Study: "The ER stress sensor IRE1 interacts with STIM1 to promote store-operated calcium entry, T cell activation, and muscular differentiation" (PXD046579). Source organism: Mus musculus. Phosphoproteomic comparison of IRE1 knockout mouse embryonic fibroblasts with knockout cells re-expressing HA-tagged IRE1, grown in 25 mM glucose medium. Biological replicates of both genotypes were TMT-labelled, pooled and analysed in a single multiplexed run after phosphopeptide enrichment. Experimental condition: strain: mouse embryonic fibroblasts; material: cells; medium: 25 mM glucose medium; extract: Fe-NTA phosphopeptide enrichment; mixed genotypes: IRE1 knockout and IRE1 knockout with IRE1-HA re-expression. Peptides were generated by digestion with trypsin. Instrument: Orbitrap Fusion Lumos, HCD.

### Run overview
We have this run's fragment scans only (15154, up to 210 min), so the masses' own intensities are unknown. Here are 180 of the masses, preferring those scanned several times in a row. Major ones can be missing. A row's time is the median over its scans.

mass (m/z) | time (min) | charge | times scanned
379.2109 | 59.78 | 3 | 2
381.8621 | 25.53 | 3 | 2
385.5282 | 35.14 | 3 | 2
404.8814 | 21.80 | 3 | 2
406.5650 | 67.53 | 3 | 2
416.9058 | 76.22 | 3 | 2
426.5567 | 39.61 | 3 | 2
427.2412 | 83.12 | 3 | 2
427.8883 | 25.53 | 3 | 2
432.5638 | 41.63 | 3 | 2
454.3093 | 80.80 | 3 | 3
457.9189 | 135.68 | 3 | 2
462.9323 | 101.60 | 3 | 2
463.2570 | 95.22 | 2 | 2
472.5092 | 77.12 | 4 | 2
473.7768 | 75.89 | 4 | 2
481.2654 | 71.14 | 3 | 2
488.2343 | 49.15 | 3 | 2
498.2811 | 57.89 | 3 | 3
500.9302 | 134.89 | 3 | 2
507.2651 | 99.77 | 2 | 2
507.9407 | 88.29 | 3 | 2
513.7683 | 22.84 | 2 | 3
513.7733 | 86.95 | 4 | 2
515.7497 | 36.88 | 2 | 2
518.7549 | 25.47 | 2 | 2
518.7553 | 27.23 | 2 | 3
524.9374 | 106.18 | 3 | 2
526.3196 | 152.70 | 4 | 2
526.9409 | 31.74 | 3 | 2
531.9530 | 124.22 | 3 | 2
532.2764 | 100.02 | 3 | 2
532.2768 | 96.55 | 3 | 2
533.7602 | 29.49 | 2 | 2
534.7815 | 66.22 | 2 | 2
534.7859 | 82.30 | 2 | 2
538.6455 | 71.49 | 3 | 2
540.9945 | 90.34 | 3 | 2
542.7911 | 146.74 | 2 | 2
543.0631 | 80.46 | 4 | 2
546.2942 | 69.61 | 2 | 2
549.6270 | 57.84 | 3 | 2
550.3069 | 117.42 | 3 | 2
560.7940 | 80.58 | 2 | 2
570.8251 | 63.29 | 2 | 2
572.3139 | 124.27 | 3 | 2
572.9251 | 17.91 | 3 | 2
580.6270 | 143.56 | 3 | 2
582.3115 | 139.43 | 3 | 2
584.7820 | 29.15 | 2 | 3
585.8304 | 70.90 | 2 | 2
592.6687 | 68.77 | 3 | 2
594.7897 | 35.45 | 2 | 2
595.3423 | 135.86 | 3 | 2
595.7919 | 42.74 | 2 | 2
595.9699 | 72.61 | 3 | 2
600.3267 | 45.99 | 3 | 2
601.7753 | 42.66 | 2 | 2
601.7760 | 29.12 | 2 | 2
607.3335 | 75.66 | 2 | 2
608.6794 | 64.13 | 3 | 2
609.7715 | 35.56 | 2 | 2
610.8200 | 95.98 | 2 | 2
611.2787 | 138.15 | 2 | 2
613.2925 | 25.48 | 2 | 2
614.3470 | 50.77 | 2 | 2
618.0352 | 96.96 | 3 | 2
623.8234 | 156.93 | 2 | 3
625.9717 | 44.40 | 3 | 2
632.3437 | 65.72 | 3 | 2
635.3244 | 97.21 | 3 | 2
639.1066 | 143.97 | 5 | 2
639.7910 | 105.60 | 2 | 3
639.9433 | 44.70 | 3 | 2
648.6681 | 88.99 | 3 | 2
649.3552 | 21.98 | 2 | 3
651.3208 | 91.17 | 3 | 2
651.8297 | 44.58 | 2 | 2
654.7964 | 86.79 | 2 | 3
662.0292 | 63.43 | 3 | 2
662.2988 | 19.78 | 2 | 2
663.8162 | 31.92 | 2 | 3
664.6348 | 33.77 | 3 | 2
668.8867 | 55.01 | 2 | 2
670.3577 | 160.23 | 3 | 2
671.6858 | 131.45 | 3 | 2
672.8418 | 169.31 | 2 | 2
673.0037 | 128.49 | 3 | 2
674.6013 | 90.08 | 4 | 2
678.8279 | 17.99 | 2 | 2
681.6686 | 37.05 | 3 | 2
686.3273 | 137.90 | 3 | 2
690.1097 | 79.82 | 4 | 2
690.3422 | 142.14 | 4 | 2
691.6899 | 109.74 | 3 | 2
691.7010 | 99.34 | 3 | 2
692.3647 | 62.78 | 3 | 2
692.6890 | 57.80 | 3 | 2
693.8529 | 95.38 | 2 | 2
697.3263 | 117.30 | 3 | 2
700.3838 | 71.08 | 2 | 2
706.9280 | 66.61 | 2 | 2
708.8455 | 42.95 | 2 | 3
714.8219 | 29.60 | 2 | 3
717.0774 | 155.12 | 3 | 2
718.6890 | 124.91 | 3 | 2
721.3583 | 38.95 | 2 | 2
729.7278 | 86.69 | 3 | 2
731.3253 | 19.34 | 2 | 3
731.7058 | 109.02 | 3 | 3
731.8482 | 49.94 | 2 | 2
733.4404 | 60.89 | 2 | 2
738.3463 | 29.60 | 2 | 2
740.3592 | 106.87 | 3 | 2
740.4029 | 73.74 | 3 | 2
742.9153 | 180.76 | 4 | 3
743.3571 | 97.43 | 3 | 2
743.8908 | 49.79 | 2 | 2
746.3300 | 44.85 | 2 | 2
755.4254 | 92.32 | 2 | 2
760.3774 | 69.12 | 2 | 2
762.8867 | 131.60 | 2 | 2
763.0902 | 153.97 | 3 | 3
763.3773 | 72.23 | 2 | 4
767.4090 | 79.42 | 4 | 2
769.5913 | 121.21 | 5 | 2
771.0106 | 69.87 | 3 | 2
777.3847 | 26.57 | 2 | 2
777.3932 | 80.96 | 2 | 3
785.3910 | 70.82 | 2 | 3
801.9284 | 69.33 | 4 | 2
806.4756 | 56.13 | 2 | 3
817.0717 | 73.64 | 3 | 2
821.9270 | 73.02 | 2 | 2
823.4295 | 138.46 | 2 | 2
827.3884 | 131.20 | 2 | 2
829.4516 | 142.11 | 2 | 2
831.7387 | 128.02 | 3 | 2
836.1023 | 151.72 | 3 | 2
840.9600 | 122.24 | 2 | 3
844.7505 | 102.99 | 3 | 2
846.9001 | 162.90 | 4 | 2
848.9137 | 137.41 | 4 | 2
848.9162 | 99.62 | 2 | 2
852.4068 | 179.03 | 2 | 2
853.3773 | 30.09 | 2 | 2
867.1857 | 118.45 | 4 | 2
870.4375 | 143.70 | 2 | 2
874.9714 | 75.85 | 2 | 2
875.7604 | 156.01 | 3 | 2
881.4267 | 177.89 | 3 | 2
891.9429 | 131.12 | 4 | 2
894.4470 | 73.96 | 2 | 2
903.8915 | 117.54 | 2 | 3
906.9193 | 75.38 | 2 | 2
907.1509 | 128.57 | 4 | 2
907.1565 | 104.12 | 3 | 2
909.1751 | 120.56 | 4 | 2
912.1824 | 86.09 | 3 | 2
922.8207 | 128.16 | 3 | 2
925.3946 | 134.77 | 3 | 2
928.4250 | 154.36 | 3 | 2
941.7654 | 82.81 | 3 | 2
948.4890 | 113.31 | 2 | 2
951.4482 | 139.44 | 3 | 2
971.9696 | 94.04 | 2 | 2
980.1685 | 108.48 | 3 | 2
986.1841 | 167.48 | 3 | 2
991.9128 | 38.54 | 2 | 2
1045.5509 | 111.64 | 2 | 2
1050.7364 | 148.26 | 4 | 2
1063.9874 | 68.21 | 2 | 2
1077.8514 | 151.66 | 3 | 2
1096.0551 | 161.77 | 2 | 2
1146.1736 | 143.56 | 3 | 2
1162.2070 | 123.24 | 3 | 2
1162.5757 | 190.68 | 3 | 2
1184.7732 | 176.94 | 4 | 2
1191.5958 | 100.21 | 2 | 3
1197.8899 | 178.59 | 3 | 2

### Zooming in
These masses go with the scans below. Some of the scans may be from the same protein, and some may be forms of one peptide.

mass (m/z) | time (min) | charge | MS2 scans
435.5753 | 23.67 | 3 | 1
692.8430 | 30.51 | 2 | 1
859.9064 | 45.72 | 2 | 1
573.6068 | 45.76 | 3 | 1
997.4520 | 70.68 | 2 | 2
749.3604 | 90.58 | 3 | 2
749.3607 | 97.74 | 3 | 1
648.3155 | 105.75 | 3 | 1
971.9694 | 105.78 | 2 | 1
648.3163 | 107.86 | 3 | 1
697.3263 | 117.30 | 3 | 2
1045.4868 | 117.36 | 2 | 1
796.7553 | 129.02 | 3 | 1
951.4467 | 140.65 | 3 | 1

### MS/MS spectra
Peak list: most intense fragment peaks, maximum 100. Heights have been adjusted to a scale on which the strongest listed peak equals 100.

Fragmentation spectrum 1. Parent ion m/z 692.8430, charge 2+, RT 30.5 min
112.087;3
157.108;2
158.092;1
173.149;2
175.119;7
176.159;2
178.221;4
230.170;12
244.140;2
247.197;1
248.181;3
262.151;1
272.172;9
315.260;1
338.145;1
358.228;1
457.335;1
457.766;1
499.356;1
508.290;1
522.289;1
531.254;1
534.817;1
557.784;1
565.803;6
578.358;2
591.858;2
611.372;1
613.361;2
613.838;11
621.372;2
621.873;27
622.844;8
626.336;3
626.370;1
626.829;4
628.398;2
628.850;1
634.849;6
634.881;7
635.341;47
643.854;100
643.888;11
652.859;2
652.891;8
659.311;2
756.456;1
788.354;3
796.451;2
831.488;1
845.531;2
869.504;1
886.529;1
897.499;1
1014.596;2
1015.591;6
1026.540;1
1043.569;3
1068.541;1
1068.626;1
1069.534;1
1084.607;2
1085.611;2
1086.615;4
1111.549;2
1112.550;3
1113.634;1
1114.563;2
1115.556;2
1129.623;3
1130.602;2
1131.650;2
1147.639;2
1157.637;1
Ion assignments: 175.119 is y1 +R, 499.356 is b2 +[+229.1629]-LR, 628.398 is b3 +E, 756.456 is b4 +Q, 457.766 is b6(2+) +GT, 1043.569 is b7 +E, 522.289 is b7(2+), 157.108 is y1-H2O, 158.092 is y1-NH3, 244.140 is y2-H3PO4, 531.254 is y5-H3PO4, 659.311 is y6-H3PO4, 788.354 is y7-H3PO4, 611.372 is b3-NH3, 796.451 is b5-NH3, 897.499 is b6-NH3, 1026.540 is b7-NH3, 315.260 is a1, 643.854 is precursor-H3PO4(2+), 112.087 is immonium R-NH3, 230.170 is cleaved tag
Possible sequences:
* [+229.1629]-LREQGTES[+79.9663]R, near certain

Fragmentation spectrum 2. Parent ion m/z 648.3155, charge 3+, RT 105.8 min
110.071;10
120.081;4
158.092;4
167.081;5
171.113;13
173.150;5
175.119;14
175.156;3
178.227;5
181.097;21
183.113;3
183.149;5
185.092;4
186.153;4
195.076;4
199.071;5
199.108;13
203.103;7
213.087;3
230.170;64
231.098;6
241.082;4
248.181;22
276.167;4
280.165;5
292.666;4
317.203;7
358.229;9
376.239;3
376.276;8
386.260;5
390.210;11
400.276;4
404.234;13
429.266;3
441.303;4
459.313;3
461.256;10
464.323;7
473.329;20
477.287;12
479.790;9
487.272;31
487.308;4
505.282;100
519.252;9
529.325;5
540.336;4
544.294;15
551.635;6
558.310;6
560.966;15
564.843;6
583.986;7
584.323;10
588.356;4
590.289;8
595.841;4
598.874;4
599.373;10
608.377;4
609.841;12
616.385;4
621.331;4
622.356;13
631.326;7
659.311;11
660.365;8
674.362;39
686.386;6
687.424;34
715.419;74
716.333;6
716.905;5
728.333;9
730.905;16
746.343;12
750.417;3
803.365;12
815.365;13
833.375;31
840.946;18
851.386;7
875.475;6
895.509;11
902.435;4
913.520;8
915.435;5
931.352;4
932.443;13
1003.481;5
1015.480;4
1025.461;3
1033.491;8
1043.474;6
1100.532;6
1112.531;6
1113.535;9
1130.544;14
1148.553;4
Ion assignments: 175.119 is y1 +R, 276.167 is y2 +T, 390.210 is y3 +N, 519.252 is y4 +E, 590.289 is y5 +A, 931.352 is y8 +SSS[+79.9663], 317.203 is b1 +[+229.1629]-S, 404.234 is b2 +S, 505.282 is b3 +T, 715.419 is b5 +PL, 913.520 is b7 +PT, 158.092 is y1-NH3, 659.311 is y6-H3PO4, 746.343 is y7-H3PO4, 833.375 is y8-H3PO4, 932.443 is y9-H3PO4, 1033.491 is y10-H3PO4, 1130.544 is y11-H3PO4, 487.272 is b3-H2O, 584.323 is b4-H2O, 895.509 is b7-H2O, 376.239 is a2, 477.287 is a3, 687.424 is a5, 230.170 is cleaved tag
Possible sequences:
* [+229.1629]-SSTPLPTVSSS[+79.9663]AENTR, very likely
* [+229.1629]-SSTPLPTVSS[+79.9663]SAENTR, long shot
Too few site-determining ions to place the modification firmly.

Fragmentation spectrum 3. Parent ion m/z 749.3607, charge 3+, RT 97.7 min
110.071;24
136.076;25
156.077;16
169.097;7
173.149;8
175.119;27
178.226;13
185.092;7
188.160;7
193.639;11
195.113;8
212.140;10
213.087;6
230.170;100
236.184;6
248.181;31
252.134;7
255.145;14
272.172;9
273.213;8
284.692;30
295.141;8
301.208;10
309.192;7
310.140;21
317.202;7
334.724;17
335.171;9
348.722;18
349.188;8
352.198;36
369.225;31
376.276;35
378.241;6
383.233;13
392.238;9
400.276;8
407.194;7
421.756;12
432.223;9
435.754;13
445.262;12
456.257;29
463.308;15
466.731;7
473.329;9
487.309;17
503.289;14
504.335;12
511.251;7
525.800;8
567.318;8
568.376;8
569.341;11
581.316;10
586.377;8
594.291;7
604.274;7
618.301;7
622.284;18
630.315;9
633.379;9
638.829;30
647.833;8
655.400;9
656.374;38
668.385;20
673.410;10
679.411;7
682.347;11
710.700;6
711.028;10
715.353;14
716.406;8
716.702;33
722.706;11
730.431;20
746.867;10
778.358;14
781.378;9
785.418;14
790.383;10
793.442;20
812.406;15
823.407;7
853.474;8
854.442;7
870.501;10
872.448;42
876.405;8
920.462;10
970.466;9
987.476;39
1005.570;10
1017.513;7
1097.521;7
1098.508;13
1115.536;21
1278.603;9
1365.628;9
Ion assignments: 175.119 is y1 +R, 272.172 is y2 +P, 369.225 is y3 +P, 456.257 is y4 +S, 569.341 is y5 +L, 656.374 is y6 +S, 785.418 is y7 +E, 872.448 is y8 +S, 987.476 is y9 +D, 1115.536 is y10 +Q, 1278.603 is y11 +Y, 1365.628 is y12 +S, 193.639 is b1(2+) +[+229.1629]-R, 255.145 is y2-NH3, 352.198 is y3-NH3, 854.442 is y8-H2O, 1097.521 is y10-H2O, 1098.508 is y10-NH3, 568.376 is b3-H3PO4, 284.692 is b3-H3PO4(2+), 348.722 is b4-H3PO4(2+), 392.238 is b5-H3PO4(2+), 432.223 is b5-H2O(2+), 870.501 is b6-H3PO4, 435.754 is b6-H3PO4(2+), 581.316 is b8-H3PO4(2+), 638.829 is b9-H3PO4(2+), 682.347 is b10-H3PO4(2+), 746.867 is b11-H3PO4(2+), 790.383 is b12-H3PO4(2+), 716.702 is precursor-H3PO4(3+), 185.092 is internal SP, 195.113 is internal PP, 136.076 is immonium Y, 230.170 is cleaved tag
Possible sequences:
* [+229.1629]-RLS[+79.9663]QSSYQDSESLSPPR, near certain

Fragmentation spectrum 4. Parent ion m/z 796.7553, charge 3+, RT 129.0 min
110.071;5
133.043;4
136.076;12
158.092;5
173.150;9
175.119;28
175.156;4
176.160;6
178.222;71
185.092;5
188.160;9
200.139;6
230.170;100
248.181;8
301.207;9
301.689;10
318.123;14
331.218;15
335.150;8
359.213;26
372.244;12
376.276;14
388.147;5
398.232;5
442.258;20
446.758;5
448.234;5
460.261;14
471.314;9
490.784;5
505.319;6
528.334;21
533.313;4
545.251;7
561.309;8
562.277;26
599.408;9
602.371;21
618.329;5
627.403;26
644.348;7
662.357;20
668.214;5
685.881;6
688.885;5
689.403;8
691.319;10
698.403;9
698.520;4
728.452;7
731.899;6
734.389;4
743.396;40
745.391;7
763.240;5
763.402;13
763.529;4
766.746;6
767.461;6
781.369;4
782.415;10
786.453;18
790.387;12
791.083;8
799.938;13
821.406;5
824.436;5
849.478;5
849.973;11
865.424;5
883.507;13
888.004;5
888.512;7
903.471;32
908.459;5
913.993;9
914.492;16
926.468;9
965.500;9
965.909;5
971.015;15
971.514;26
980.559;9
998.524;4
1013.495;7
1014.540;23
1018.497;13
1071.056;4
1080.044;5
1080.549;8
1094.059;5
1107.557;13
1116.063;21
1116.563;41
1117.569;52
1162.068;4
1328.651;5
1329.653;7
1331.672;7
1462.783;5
Ion assignments: 175.119 is y1 +R, 335.150 is y2 +C[+57.0215], 448.234 is y3 +I, 562.277 is y4 +N, 691.319 is y5 +E, 790.387 is y6 +V, 903.471 is y7 +I, 1018.497 is y8 +D, 1462.783 is y10 +SK[+229.1629], 731.899 is y10(2+), 359.213 is b1 +[+229.1629]-E, 460.261 is b2 +T, 561.309 is b3 +T, 662.357 is b4 +T, 763.402 is b5 +T, 926.468 is b6 +Y, 1013.495 is b7 +S, 685.881 is b8(2+) +K[+229.1629], 743.396 is b9(2+) +D, 799.938 is b10(2+) +I, 849.478 is b11(2+) +V, 913.993 is b12(2+) +E, 971.015 is b13(2+) +N, 158.092 is y1-NH3, 318.123 is y2-NH3, 545.251 is y4-NH3, 644.348 is b4-H2O, 745.391 is b5-H2O, 908.459 is b6-H2O, 734.389 is b9-H2O(2+), 331.218 is a1, 533.313 is a3, 791.083 is precursor-NH3(3+), 133.043 is immonium C(cam), 136.076 is immonium Y, 230.170 is cleaved tag, 849.973 is b11(2+) iso1, 914.492 is b12(2+) iso1, 971.514 is b13(2+) iso1
Possible sequences:
* [+229.1629]-ETTTTYSK[+229.1629]DIVENIC[+57.0215]R, near certain

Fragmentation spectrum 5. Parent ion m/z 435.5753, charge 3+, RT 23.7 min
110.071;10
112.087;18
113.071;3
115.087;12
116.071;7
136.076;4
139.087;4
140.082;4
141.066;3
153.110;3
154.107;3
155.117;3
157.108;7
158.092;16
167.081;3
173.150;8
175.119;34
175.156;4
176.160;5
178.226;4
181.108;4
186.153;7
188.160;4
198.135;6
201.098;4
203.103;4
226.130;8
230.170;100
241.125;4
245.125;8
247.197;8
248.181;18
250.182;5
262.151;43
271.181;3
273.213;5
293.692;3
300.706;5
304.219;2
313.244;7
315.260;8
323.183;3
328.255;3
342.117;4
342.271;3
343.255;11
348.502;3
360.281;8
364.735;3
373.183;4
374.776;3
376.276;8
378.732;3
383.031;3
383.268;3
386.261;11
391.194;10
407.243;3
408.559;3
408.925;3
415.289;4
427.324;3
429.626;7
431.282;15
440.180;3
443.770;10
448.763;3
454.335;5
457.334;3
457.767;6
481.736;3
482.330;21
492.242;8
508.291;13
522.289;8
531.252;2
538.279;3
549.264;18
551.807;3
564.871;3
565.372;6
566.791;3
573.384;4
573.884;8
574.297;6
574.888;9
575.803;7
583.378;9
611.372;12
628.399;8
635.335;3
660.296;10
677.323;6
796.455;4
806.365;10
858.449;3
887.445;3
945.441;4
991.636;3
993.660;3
Against scan 1, this peptide measures about 79.97 Da lighter. The peaks in common include scan 1's b3, b6(2+), b7(2+) and y1.
Ion assignments: 175.119 is y1 +R, 262.151 is y2 +S, 391.194 is y3 +E, 492.242 is y4 +T, 549.264 is y5 +G, 677.323 is y6 +Q, 806.365 is y7 +E, 481.736 is y8(2+) +R, 343.255 is b1 +[+229.1629]-L, 250.182 is b2(2+) +R, 628.399 is b3 +E, 378.732 is b4(2+) +Q, 407.243 is b5(2+) +G, 457.767 is b6(2+) +T, 522.289 is b7(2+) +E, 157.108 is y1-H2O, 158.092 is y1-NH3, 245.125 is y2-NH3, 373.183 is y3-H2O, 531.252 is y5-H2O, 660.296 is y6-NH3, 945.441 is y8-NH3, 482.330 is b2-NH3, 611.372 is b3-NH3, 796.455 is b5-NH3, 448.763 is b6-H2O(2+), 315.260 is a1, 112.087 is immonium R-NH3, 230.170 is cleaved tag
Possible sequences:
* [+229.1629]-LREQGTESR, near certain

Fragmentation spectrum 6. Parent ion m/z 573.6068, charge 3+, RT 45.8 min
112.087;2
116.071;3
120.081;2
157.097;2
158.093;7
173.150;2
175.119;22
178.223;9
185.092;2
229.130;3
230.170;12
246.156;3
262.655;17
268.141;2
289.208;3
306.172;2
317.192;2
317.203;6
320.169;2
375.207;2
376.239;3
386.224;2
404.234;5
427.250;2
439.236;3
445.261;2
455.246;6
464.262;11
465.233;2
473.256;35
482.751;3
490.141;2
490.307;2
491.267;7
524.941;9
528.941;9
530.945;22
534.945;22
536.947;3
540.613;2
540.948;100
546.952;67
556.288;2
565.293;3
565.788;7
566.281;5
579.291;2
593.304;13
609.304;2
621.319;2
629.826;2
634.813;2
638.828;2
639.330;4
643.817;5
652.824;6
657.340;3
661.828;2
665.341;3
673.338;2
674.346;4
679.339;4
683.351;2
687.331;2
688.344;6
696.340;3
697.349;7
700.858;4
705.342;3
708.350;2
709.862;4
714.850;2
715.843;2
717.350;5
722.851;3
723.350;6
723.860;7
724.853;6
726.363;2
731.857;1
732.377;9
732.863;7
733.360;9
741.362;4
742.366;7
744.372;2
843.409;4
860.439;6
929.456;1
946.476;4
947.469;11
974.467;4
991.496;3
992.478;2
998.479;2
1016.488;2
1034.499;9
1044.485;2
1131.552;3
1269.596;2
Ion assignments: 175.119 is y1 +R, 246.156 is y2 +A, 317.192 is y3 +A, 464.262 is y4 +F, 593.304 is y5 +E, 375.207 is y6(2+) +R, 439.236 is y7(2+) +Q, 482.751 is y8(2+) +S, 317.203 is b1 +[+229.1629]-S, 404.234 is b2 +S, 158.093 is y1-NH3, 229.130 is y2-NH3, 732.377 is y6-NH3, 860.439 is y7-NH3, 947.469 is y8-NH3, 1034.499 is y9-NH3, 1131.552 is y10-NH3, 565.788 is y10-H2O(2+), 566.281 is y10-NH3(2+), 609.304 is y11-H3PO4(2+), 386.224 is b2-H2O, 473.256 is b3-H3PO4, 657.340 is b5-H3PO4, 744.372 is b6-H3PO4, 579.291 is b9-H3PO4(2+), 652.824 is b10-H3PO4(2+), 688.344 is b11-H3PO4(2+), 723.860 is b12-H3PO4(2+), 289.208 is a1, 376.239 is a2, 540.948 is precursor-H3PO4(3+), 157.097 is internal PS-CO, 185.092 is internal PS, 556.288 is internal PSSQR, 112.087 is immonium R-NH3, 120.081 is immonium F, 230.170 is cleaved tag
Possible sequences:
* [+229.1629]-SSS[+79.9663]PSSQREFAAR, toss-up
* [+229.1629]-SSSPS[+79.9663]SQREFAAR, toss-up
Too few site-determining ions to place the modification firmly.

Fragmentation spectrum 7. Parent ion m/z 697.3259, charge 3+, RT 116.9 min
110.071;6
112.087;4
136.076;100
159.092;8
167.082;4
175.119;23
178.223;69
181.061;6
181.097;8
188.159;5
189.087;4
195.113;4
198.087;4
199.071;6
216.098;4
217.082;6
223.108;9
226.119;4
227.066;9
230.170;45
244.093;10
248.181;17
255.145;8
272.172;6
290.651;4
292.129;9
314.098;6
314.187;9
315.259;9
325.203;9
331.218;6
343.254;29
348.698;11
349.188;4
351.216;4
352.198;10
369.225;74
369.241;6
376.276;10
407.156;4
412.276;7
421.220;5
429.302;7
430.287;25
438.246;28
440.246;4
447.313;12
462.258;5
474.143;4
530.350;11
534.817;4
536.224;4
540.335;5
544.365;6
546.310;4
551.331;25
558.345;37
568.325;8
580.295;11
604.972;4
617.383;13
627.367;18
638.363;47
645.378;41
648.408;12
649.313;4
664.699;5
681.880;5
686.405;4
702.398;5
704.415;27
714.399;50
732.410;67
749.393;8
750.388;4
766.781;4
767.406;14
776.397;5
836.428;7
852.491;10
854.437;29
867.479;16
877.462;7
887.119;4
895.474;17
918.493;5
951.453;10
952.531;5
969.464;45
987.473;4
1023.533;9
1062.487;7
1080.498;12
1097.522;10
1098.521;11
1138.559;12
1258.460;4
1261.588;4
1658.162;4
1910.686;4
Against scan 3, this peptide measures about 156.10 Da lighter. The peaks in common include that scan's y1, y2 and y3.
Ion assignments: 175.119 is y1 +R, 272.172 is y2 +P, 369.225 is y3 +P, 536.224 is y4 +S[+79.9663], 649.313 is y5 +L, 343.254 is b1 +[+229.1629]-L, 430.287 is b2 +S, 558.345 is b3 +Q, 645.378 is b4 +S, 732.410 is b5 +S, 895.474 is b6 +Y, 1023.533 is b7 +Q, 1138.559 is b8 +D, 255.145 is y2-NH3, 351.216 is y3-H2O, 352.198 is y3-NH3, 438.246 is y4-H3PO4, 551.331 is y5-H3PO4, 638.363 is y6-H3PO4, 767.406 is y7-H3PO4, 854.437 is y8-H3PO4, 969.464 is y9-H3PO4, 1097.522 is y10-H3PO4, 412.276 is b2-H2O, 540.335 is b3-H2O, 627.367 is b4-H2O, 714.399 is b5-H2O, 877.462 is b6-H2O, 315.259 is a1, 530.350 is a3, 617.383 is a4, 704.415 is a5, 867.479 is a6, 189.087 is internal SE-CO, 195.113 is internal PP, 198.087 is internal SQ-H2O, 199.071 is internal SE-H2O, 216.098 is internal SQ, 217.082 is internal SE, 244.093 is internal QD, 292.129 is internal YQ, 407.156 is internal YQD, 112.087 is immonium R-NH3, 136.076 is immonium Y, 230.170 is cleaved tag, 1098.521 is y10-H3PO4 iso1
Possible sequences:
* [+229.1629]-LSQSSYQDSESLS[+79.9663]PPR, near certain

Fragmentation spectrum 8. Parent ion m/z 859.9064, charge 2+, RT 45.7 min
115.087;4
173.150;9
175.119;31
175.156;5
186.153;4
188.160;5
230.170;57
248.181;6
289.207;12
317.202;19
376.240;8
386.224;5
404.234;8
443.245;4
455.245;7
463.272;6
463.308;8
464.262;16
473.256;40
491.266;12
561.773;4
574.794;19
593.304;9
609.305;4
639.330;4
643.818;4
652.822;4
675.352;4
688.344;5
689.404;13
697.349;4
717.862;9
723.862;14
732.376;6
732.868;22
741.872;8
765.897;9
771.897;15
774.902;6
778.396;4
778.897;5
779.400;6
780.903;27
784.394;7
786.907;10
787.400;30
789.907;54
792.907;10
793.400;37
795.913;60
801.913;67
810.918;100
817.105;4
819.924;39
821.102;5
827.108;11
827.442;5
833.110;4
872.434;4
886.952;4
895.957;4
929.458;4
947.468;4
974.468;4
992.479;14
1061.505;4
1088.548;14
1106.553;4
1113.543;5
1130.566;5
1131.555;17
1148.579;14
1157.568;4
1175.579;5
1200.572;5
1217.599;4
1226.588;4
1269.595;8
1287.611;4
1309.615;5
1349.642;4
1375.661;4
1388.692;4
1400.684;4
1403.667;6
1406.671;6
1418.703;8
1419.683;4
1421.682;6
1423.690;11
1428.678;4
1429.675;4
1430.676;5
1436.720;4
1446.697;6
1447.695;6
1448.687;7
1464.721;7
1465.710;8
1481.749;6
Ion assignments: 175.119 is y1 +R, 464.262 is y4 +FAA, 593.304 is y5 +E, 1148.579 is y10, 574.794 is y10(2+), 317.202 is b1 +[+229.1629]-S, 404.234 is b2 +S, 732.376 is y6-NH3, 947.468 is y8-NH3, 1130.566 is y10-H2O, 1131.555 is y10-NH3, 1217.599 is y11-H3PO4, 609.305 is y11-H3PO4(2+), 386.224 is b2-H2O, 473.256 is b3-H3PO4, 872.434 is b7-H3PO4, 1157.568 is b9-H3PO4, 652.822 is b10-H3PO4(2+), 688.344 is b11-H3PO4(2+), 723.862 is b12-H3PO4(2+), 289.207 is a1, 376.240 is a2, 810.918 is precursor-H3PO4(2+), 230.170 is cleaved tag
Possible sequences:
* [+229.1629]-SSS[+79.9663]PSSQREFAAR, near certain

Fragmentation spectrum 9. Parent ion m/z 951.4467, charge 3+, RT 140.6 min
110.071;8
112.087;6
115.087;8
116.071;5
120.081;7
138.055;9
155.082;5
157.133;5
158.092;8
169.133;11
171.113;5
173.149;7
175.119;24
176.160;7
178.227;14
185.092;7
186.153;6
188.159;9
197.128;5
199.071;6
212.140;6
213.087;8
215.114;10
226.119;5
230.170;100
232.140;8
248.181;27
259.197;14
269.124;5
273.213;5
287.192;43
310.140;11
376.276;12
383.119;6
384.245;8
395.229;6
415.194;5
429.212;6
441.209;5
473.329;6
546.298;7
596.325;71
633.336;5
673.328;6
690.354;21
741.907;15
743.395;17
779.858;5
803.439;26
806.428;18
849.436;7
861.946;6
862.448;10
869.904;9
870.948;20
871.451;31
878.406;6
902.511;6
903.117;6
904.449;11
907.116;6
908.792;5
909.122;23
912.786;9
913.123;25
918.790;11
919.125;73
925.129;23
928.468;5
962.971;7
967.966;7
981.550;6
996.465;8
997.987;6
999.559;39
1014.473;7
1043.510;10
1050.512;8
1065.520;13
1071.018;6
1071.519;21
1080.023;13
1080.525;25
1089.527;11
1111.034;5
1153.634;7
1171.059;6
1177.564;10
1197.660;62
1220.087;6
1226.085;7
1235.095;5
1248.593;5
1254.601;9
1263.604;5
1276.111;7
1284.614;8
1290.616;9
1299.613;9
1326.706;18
Ion assignments: 175.119 is y1 +R, 232.140 is y2 +G, 546.298 is y6, 633.336 is y7 +S, 690.354 is y8 +G, 803.439 is y9 +L, 902.511 is y10 +V, 999.559 is y11 +P, 1197.660 is y13 +PT, 1326.706 is y14 +E, 741.907 is y15(2+) +R, 806.428 is y16(2+) +E, 870.948 is y17(2+) +E, 928.468 is y18(2+) +D, 287.192 is b1 +[+229.1629]-G, 384.245 is b2 +P, 596.325 is b4 +PD, 743.395 is b5 +F, 158.092 is y1-NH3, 215.114 is y2-NH3, 673.328 is y8-NH3, 981.550 is y11-H2O, 861.946 is y17-H2O(2+), 962.971 is y19-H3PO4(2+), 1080.023 is y21-H3PO4(2+), 1014.473 is b8-H3PO4, 878.406 is b14-H3PO4(2+), 1290.616 is b24-H3PO4(2+), 259.197 is a1, 918.790 is precursor-H3PO4(3+), 169.133 is internal PV-CO, 171.113 is internal LG, 185.092 is internal PD-CO, 197.128 is internal PV, 213.087 is internal PD, 310.140 is internal PPD, 395.229 is internal PTPV, 415.194 is internal EER, 112.087 is immonium R-NH3, 120.081 is immonium F, 230.170 is cleaved tag, 862.448 is y17-H2O(2+) iso1, 871.451 is y17(2+) iso1, 1080.525 is y21-H3PO4(2+) iso1
Possible sequences:
* [+229.1629]-GPPDFSS[+79.9663]DEEREPTPVLGSGASVGR, likely
* [+229.1629]-GPPDFS[+79.9663]SDEEREPTPVLGSGASVGR, long shot
Too few site-determining ions to place the modification firmly.

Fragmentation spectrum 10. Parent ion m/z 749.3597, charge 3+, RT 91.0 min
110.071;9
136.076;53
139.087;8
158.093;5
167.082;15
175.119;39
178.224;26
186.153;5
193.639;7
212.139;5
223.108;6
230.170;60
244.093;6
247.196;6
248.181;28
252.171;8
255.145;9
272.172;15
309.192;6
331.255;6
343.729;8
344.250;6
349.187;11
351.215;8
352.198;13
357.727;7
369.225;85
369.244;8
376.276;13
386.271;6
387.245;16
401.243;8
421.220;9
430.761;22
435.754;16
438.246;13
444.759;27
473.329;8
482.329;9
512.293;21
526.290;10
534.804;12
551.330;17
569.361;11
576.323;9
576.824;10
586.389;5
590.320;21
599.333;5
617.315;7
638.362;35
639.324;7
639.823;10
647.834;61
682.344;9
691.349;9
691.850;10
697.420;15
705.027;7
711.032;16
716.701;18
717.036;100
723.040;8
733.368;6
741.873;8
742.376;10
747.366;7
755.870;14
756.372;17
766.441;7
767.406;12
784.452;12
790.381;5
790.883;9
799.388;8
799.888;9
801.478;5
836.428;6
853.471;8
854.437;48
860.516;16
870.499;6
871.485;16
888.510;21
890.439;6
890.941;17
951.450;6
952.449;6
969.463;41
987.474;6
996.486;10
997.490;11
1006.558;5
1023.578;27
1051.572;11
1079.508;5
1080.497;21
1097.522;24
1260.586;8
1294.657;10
Same precursor as scan 3, but 7 min earlier. A modification may sit on another residue here, which would move the fragments between the two sites. Shared peaks include scan 3's b1(2+), y1, y2 and y3.
Ion assignments: 175.119 is y1 +R, 272.172 is y2 +P, 369.225 is y3 +P, 386.271 is b1 +[+229.1629]-R, 193.639 is b1(2+), 586.389 is b3 +LS, 357.727 is b4(2+) +Q, 801.478 is b5 +S, 401.243 is b5(2+), 888.510 is b6 +S, 444.759 is b6(2+), 1051.572 is b7 +Y, 526.290 is b7(2+), 590.320 is b8(2+) +Q, 1294.657 is b9 +D, 647.834 is b9(2+), 691.349 is b10(2+) +S, 755.870 is b11(2+) +E, 799.388 is b12(2+) +S, 158.093 is y1-NH3, 255.145 is y2-NH3, 351.215 is y3-H2O, 352.198 is y3-NH3, 438.246 is y4-H3PO4, 551.330 is y5-H3PO4, 638.362 is y6-H3PO4, 767.406 is y7-H3PO4, 854.437 is y8-H3PO4, 969.463 is y9-H3PO4, 1097.522 is y10-H3PO4, 1260.586 is y11-H3PO4, 482.329 is b2-NH3, 569.361 is b3-NH3, 697.420 is b4-NH3, 784.452 is b5-NH3, 870.499 is b6-H2O, 871.485 is b6-NH3, 435.754 is b6-H2O(2+), 639.324 is b9-NH3(2+), 682.344 is b10-H2O(2+), 790.381 is b12-H2O(2+), 890.439 is b14-H3PO4(2+), 860.516 is a6, 1023.578 is a7, 716.701 is precursor-H3PO4(3+), 244.093 is internal QD, 136.076 is immonium Y, 230.170 is cleaved tag, 639.823 is b9-NH3(2+) iso1, 691.850 is b10(2+) iso1, 756.372 is b11(2+) iso1, 790.883 is b12-H2O(2+) iso1, 799.888 is b12(2+) iso1
Possible sequences:
* [+229.1629]-RLSQSSYQDSESLS[+79.9663]PPR, near certain

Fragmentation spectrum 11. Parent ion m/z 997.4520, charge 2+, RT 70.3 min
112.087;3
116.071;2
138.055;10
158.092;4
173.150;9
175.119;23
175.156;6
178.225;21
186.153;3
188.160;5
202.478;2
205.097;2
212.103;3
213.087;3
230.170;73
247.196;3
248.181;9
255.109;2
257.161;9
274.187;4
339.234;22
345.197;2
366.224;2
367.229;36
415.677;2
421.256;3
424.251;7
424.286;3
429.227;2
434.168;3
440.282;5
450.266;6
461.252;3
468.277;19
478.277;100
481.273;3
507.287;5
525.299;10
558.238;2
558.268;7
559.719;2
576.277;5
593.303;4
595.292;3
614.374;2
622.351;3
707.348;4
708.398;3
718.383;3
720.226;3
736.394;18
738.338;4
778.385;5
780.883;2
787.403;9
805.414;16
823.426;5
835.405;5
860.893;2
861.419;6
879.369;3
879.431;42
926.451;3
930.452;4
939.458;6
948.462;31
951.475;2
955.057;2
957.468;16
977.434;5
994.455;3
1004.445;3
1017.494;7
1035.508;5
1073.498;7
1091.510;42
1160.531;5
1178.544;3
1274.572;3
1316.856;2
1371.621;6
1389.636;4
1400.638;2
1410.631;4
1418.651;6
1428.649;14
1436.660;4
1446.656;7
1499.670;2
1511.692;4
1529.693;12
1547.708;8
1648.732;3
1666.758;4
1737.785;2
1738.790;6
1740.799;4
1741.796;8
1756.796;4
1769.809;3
Ion assignments: 175.119 is y1 +R, 274.187 is y2 +V, 421.256 is y3 +F, 478.277 is y4 +G, 593.303 is y5 +D, 707.348 is y6 +N, 778.385 is y7 +A, 879.431 is y8 +T, 994.455 is y9 +D, 1091.510 is y10 +P, 367.229 is b1 +[+229.1629]-H, 468.277 is b2 +T, 525.299 is b3 +G, 622.351 is b4 +P, 736.394 is b5 +N, 558.238 is b8(2+) +S[+79.9663]PD, 158.092 is y1-NH3, 257.161 is y2-NH3, 461.252 is y4-NH3, 576.277 is y5-NH3, 861.419 is y8-H2O, 977.434 is y9-NH3, 1073.498 is y10-H2O, 1160.531 is y11-H3PO4, 1274.572 is y12-H3PO4, 1371.621 is y13-H3PO4, 1428.649 is y14-H3PO4, 1529.693 is y15-H3PO4, 450.266 is b2-H2O, 507.287 is b3-H2O, 718.383 is b5-H2O, 805.414 is b6-H3PO4, 1017.494 is b8-H3PO4, 595.292 is b10-H3PO4(2+), 1418.651 is b12-H3PO4, 738.338 is b13-H3PO4(2+), 339.234 is a1, 440.282 is a2, 708.398 is a5, 948.462 is precursor-H3PO4(2+), 205.097 is internal GF, 212.103 is internal PN, 213.087 is internal PD, 434.168 is internal NDGF, 112.087 is immonium R-NH3, 230.170 is cleaved tag
Possible sequences:
* [+229.1629]-HTGPNS[+79.9663]PDTANDGFVR, near certain

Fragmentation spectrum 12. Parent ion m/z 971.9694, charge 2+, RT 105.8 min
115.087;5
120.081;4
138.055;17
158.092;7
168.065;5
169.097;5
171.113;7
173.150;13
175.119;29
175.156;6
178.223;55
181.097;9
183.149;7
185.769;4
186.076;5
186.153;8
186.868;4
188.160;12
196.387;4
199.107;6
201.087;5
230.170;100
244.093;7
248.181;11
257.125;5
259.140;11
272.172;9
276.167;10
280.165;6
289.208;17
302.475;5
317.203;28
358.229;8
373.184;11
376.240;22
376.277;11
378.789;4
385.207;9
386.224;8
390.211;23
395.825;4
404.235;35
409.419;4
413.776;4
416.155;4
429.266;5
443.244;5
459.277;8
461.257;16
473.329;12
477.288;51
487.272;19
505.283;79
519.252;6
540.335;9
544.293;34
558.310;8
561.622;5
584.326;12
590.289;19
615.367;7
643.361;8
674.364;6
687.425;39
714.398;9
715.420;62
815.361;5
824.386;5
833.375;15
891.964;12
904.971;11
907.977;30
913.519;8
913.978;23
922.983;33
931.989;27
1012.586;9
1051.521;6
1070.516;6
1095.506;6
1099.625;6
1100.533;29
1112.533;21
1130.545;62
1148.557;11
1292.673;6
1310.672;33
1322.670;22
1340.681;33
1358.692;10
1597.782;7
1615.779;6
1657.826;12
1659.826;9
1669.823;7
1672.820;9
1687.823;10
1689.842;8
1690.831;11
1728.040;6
Same neutral mass as scan 2, at another charge and at about the same time. The peaks in common include scan 2's b3, b5, b7, y1, y2, y3, y4 and y5.
Ion assignments: 175.119 is y1 +R, 276.167 is y2 +T, 390.211 is y3 +N, 519.252 is y4 +E, 590.289 is y5 +A, 317.203 is b1 +[+229.1629]-S, 404.235 is b2 +S, 505.283 is b3 +T, 715.420 is b5 +PL, 913.519 is b7 +PT, 1012.586 is b8 +V, 1099.625 is b9 +S, 158.092 is y1-NH3, 259.140 is y2-NH3, 373.184 is y3-NH3, 833.375 is y8-H3PO4, 1130.545 is y11-H3PO4, 1340.681 is y13-H3PO4, 386.224 is b2-H2O, 487.272 is b3-H2O, 584.326 is b4-H2O, 289.208 is a1, 376.240 is a2, 477.288 is a3, 687.425 is a5, 922.983 is precursor-H3PO4(2+), 171.113 is internal TP-CO, 181.097 is internal TP-H2O, 199.107 is internal TP, 201.087 is internal AE, 244.093 is internal EN, 385.207 is internal PTVS, 230.170 is cleaved tag
Possible sequences:
* [+229.1629]-SSTPLPTVSSS[+79.9663]AENTR, likely
* [+229.1629]-SSTPLPTVSS[+79.9663]SAENTR, long shot
* [+229.1629]-SSTPLPTVS[+79.9663]SSAENTR, long shot
Too few site-determining ions to place the modification firmly.

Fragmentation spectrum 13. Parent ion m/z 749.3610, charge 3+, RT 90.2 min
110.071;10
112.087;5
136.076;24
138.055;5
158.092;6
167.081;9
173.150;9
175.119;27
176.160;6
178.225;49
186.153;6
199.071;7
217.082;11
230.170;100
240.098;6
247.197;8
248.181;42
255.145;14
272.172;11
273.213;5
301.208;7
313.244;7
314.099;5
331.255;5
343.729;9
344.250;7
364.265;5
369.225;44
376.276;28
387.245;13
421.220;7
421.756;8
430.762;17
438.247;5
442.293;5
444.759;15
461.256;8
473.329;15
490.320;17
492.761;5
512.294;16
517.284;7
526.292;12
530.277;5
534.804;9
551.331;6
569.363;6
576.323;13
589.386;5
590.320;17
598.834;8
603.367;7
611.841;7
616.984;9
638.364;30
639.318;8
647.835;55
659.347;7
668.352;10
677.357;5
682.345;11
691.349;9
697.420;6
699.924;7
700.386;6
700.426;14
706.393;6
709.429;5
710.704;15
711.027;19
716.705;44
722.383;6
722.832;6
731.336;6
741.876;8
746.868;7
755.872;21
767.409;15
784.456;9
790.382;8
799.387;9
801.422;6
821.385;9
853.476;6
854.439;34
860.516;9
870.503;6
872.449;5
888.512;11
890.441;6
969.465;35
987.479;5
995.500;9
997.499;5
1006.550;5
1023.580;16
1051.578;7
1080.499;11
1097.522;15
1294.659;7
The same precursor as scan 3, but 8 min earlier. A modification may sit on another residue here, which would move the fragments between the two sites. Recurring here: that scan's y1, y2 and y3.
Ion assignments: 175.119 is y1 +R, 272.172 is y2 +P, 369.225 is y3 +P, 888.512 is b6, 444.759 is b6(2+), 1051.578 is b7 +Y, 526.292 is b7(2+), 590.320 is b8(2+) +Q, 1294.659 is b9 +D, 647.835 is b9(2+), 691.349 is b10(2+) +S, 755.872 is b11(2+) +E, 799.387 is b12(2+) +S, 158.092 is y1-NH3, 255.145 is y2-NH3, 438.247 is y4-H3PO4, 551.331 is y5-H3PO4, 638.364 is y6-H3PO4, 767.409 is y7-H3PO4, 854.439 is y8-H3PO4, 969.465 is y9-H3PO4, 1097.522 is y10-H3PO4, 569.363 is b3-NH3, 697.420 is b4-NH3, 784.456 is b5-NH3, 870.503 is b6-H2O, 517.284 is b7-H2O(2+), 639.318 is b9-NH3(2+), 682.345 is b10-H2O(2+), 746.868 is b11-H2O(2+), 790.382 is b12-H2O(2+), 890.441 is b14-H3PO4(2+), 860.516 is a6, 1023.580 is a7, 716.705 is precursor-H3PO4(3+), 199.071 is internal SE-H2O, 217.082 is internal SE, 112.087 is immonium R-NH3, 136.076 is immonium Y, 230.170 is cleaved tag
Possible sequences:
* [+229.1629]-RLSQSSYQDSESLS[+79.9663]PPR, near certain

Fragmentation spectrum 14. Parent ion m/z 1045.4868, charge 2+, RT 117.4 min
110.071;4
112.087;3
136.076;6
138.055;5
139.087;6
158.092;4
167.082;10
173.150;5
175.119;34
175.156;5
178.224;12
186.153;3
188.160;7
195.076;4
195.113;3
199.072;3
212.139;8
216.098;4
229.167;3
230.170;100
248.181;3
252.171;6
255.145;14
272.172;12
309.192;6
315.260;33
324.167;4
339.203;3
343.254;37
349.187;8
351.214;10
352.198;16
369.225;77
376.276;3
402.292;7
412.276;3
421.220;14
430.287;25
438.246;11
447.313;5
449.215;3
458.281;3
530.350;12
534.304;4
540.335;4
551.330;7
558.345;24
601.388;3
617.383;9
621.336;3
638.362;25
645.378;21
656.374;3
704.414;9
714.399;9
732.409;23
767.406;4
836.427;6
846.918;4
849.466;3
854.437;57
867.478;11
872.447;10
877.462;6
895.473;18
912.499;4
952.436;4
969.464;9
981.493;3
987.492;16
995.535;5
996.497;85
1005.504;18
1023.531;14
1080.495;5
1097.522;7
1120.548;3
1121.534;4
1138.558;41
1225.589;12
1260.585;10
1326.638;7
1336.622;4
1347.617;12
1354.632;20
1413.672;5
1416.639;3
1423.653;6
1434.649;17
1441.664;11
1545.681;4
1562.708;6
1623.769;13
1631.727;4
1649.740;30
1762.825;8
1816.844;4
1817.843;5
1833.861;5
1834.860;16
Same neutral mass as scan 7, in a different charge state and at about the same time. Recurring here: that scan's b4, b5, b6, b7, b8, y1, y2 and y3.
Ion assignments: 175.119 is y1 +R, 272.172 is y2 +P, 369.225 is y3 +P, 343.254 is b1 +[+229.1629]-L, 430.287 is b2 +S, 558.345 is b3 +Q, 645.378 is b4 +S, 732.409 is b5 +S, 895.473 is b6 +Y, 1023.531 is b7 +Q, 1138.558 is b8 +D, 1225.589 is b9 +S, 1354.632 is b10 +E, 1441.664 is b11 +S, 158.092 is y1-NH3, 255.145 is y2-NH3, 351.214 is y3-H2O, 352.198 is y3-NH3, 438.246 is y4-H3PO4, 551.330 is y5-H3PO4, 638.362 is y6-H3PO4, 767.406 is y7-H3PO4, 854.437 is y8-H3PO4, 969.464 is y9-H3PO4, 1097.522 is y10-H3PO4, 1260.585 is y11-H3PO4, 1347.617 is y12-H3PO4, 1434.649 is y13-H3PO4, 1562.708 is y14-H3PO4, 1649.740 is y15-H3PO4, 412.276 is b2-H2O, 540.335 is b3-H2O, 714.399 is b5-H2O, 877.462 is b6-H2O, 1120.548 is b8-H2O, 1121.534 is b8-NH3, 1336.622 is b10-H2O, 1423.653 is b11-H2O, 1623.769 is b13-H3PO4, 315.260 is a1, 402.292 is a2, 530.350 is a3, 617.383 is a4, 704.414 is a5, 867.478 is a6, 995.535 is a7, 1326.638 is a10, 1413.672 is a11, 996.497 is precursor-H3PO4(2+), 195.113 is internal PP, 216.098 is internal SQ, 112.087 is immonium R-NH3, 136.076 is immonium Y, 230.170 is cleaved tag
Possible sequences:
* [+229.1629]-LSQSSYQDSESLS[+79.9663]PPR, near certain

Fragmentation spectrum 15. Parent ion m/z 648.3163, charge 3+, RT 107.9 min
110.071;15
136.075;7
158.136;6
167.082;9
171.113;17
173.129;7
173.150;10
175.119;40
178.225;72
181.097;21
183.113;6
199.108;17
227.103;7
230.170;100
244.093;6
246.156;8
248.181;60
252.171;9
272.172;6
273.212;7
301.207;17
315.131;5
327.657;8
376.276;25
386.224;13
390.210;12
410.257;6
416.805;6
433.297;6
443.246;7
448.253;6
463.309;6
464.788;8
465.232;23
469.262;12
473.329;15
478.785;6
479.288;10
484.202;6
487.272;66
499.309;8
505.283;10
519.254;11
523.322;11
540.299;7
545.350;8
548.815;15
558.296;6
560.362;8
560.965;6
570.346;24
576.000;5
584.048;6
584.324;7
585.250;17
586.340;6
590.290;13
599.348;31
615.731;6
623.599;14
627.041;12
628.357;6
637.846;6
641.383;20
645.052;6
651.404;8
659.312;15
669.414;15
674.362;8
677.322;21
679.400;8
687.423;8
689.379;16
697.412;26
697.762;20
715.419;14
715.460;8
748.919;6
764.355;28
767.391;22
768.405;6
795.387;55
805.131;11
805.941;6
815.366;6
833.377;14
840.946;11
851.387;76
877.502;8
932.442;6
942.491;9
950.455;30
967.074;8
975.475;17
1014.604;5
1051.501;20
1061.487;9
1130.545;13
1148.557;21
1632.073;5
Same precursor as scan 2, but 2 min later. A modification may sit on another residue here, which would move the fragments between the two sites. The peaks in common include scan 2's y1, y3, y4 and y5.
Ion assignments: 175.119 is y1 +R, 390.210 is y3 +NT, 519.254 is y4 +E, 590.290 is y5 +A, 677.322 is y6 +S, 764.355 is y7 +S, 851.387 is y8 +S, 950.455 is y9 +V, 1051.501 is y10 +T, 1148.557 is y11 +P, 484.202 is b2 +[+229.1629]-SS[+79.9663], 585.250 is b3 +T, 795.387 is b5 +PL, 659.312 is y6-H2O, 833.377 is y8-H2O, 932.442 is y9-H2O, 1130.545 is y11-H2O, 386.224 is b2-H3PO4, 487.272 is b3-H3PO4, 584.324 is b4-H3PO4, 697.412 is b5-H3PO4, 975.475 is b7-H2O, 767.391 is a5, 315.131 is internal AEN, 230.170 is cleaved tag
Possible sequences:
* [+229.1629]-SS[+79.9663]TPLPTVSSSAENTR, toss-up
* [+229.1629]-S[+79.9663]STPLPTVSSSAENTR, long shot
* [+229.1629]-SST[+79.9663]PLPTVSSSAENTR, long shot
Too few site-determining ions to place the modification firmly.

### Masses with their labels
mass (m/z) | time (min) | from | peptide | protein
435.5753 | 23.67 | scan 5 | [+229.1629]-LREQGTESR | Tmpo
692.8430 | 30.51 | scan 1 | [+229.1629]-LREQGTES[+79.9663]R | Tmpo
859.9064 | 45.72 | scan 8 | [+229.1629]-SSS[+79.9663]PSSQREFAAR | Tmpo
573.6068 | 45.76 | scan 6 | [+229.1629]-SSS[+79.9663]PSSQREFAAR (site uncertain) | Tmpo
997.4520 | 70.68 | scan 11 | [+229.1629]-HTGPNS[+79.9663]PDTANDGFVR | Hnrnph1 (or a close relative)
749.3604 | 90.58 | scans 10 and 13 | [+229.1629]-RLSQSSYQDSESLS[+79.9663]PPR | Tmpo
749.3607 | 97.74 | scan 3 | [+229.1629]-RLS[+79.9663]QSSYQDSESLSPPR | Tmpo
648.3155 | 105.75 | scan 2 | [+229.1629]-SSTPLPTVSSS[+79.9663]AENTR (site uncertain) | Tmpo
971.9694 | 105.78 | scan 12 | [+229.1629]-SSTPLPTVSSS[+79.9663]AENTR (site uncertain) | Tmpo
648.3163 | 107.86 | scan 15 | [+229.1629]-SS[+79.9663]TPLPTVSSSAENTR (site uncertain) | Tmpo
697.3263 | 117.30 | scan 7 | [+229.1629]-LSQSSYQDSESLS[+79.9663]PPR | Tmpo
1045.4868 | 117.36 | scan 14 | [+229.1629]-LSQSSYQDSESLS[+79.9663]PPR | Tmpo
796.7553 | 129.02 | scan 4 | [+229.1629]-ETTTTYSK[+229.1629]DIVENIC[+57.0215]R | Tmpo
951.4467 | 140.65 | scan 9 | [+229.1629]-GPPDFSS[+79.9663]DEEREPTPVLGSGASVGR (site uncertain) | Tmpo

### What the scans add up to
- Scans 1, 2, 3, 4, 5, 6, 7, 8, 9, 10, 12, 13, 14 and 15: 7 peptides of Lamina-associated polypeptide 2, isoforms alpha/zeta (Tmpo, Q61033). These scans cover residues 61-85, 148-172, 289-301, 314-329 and 409-425 of its 693 residues.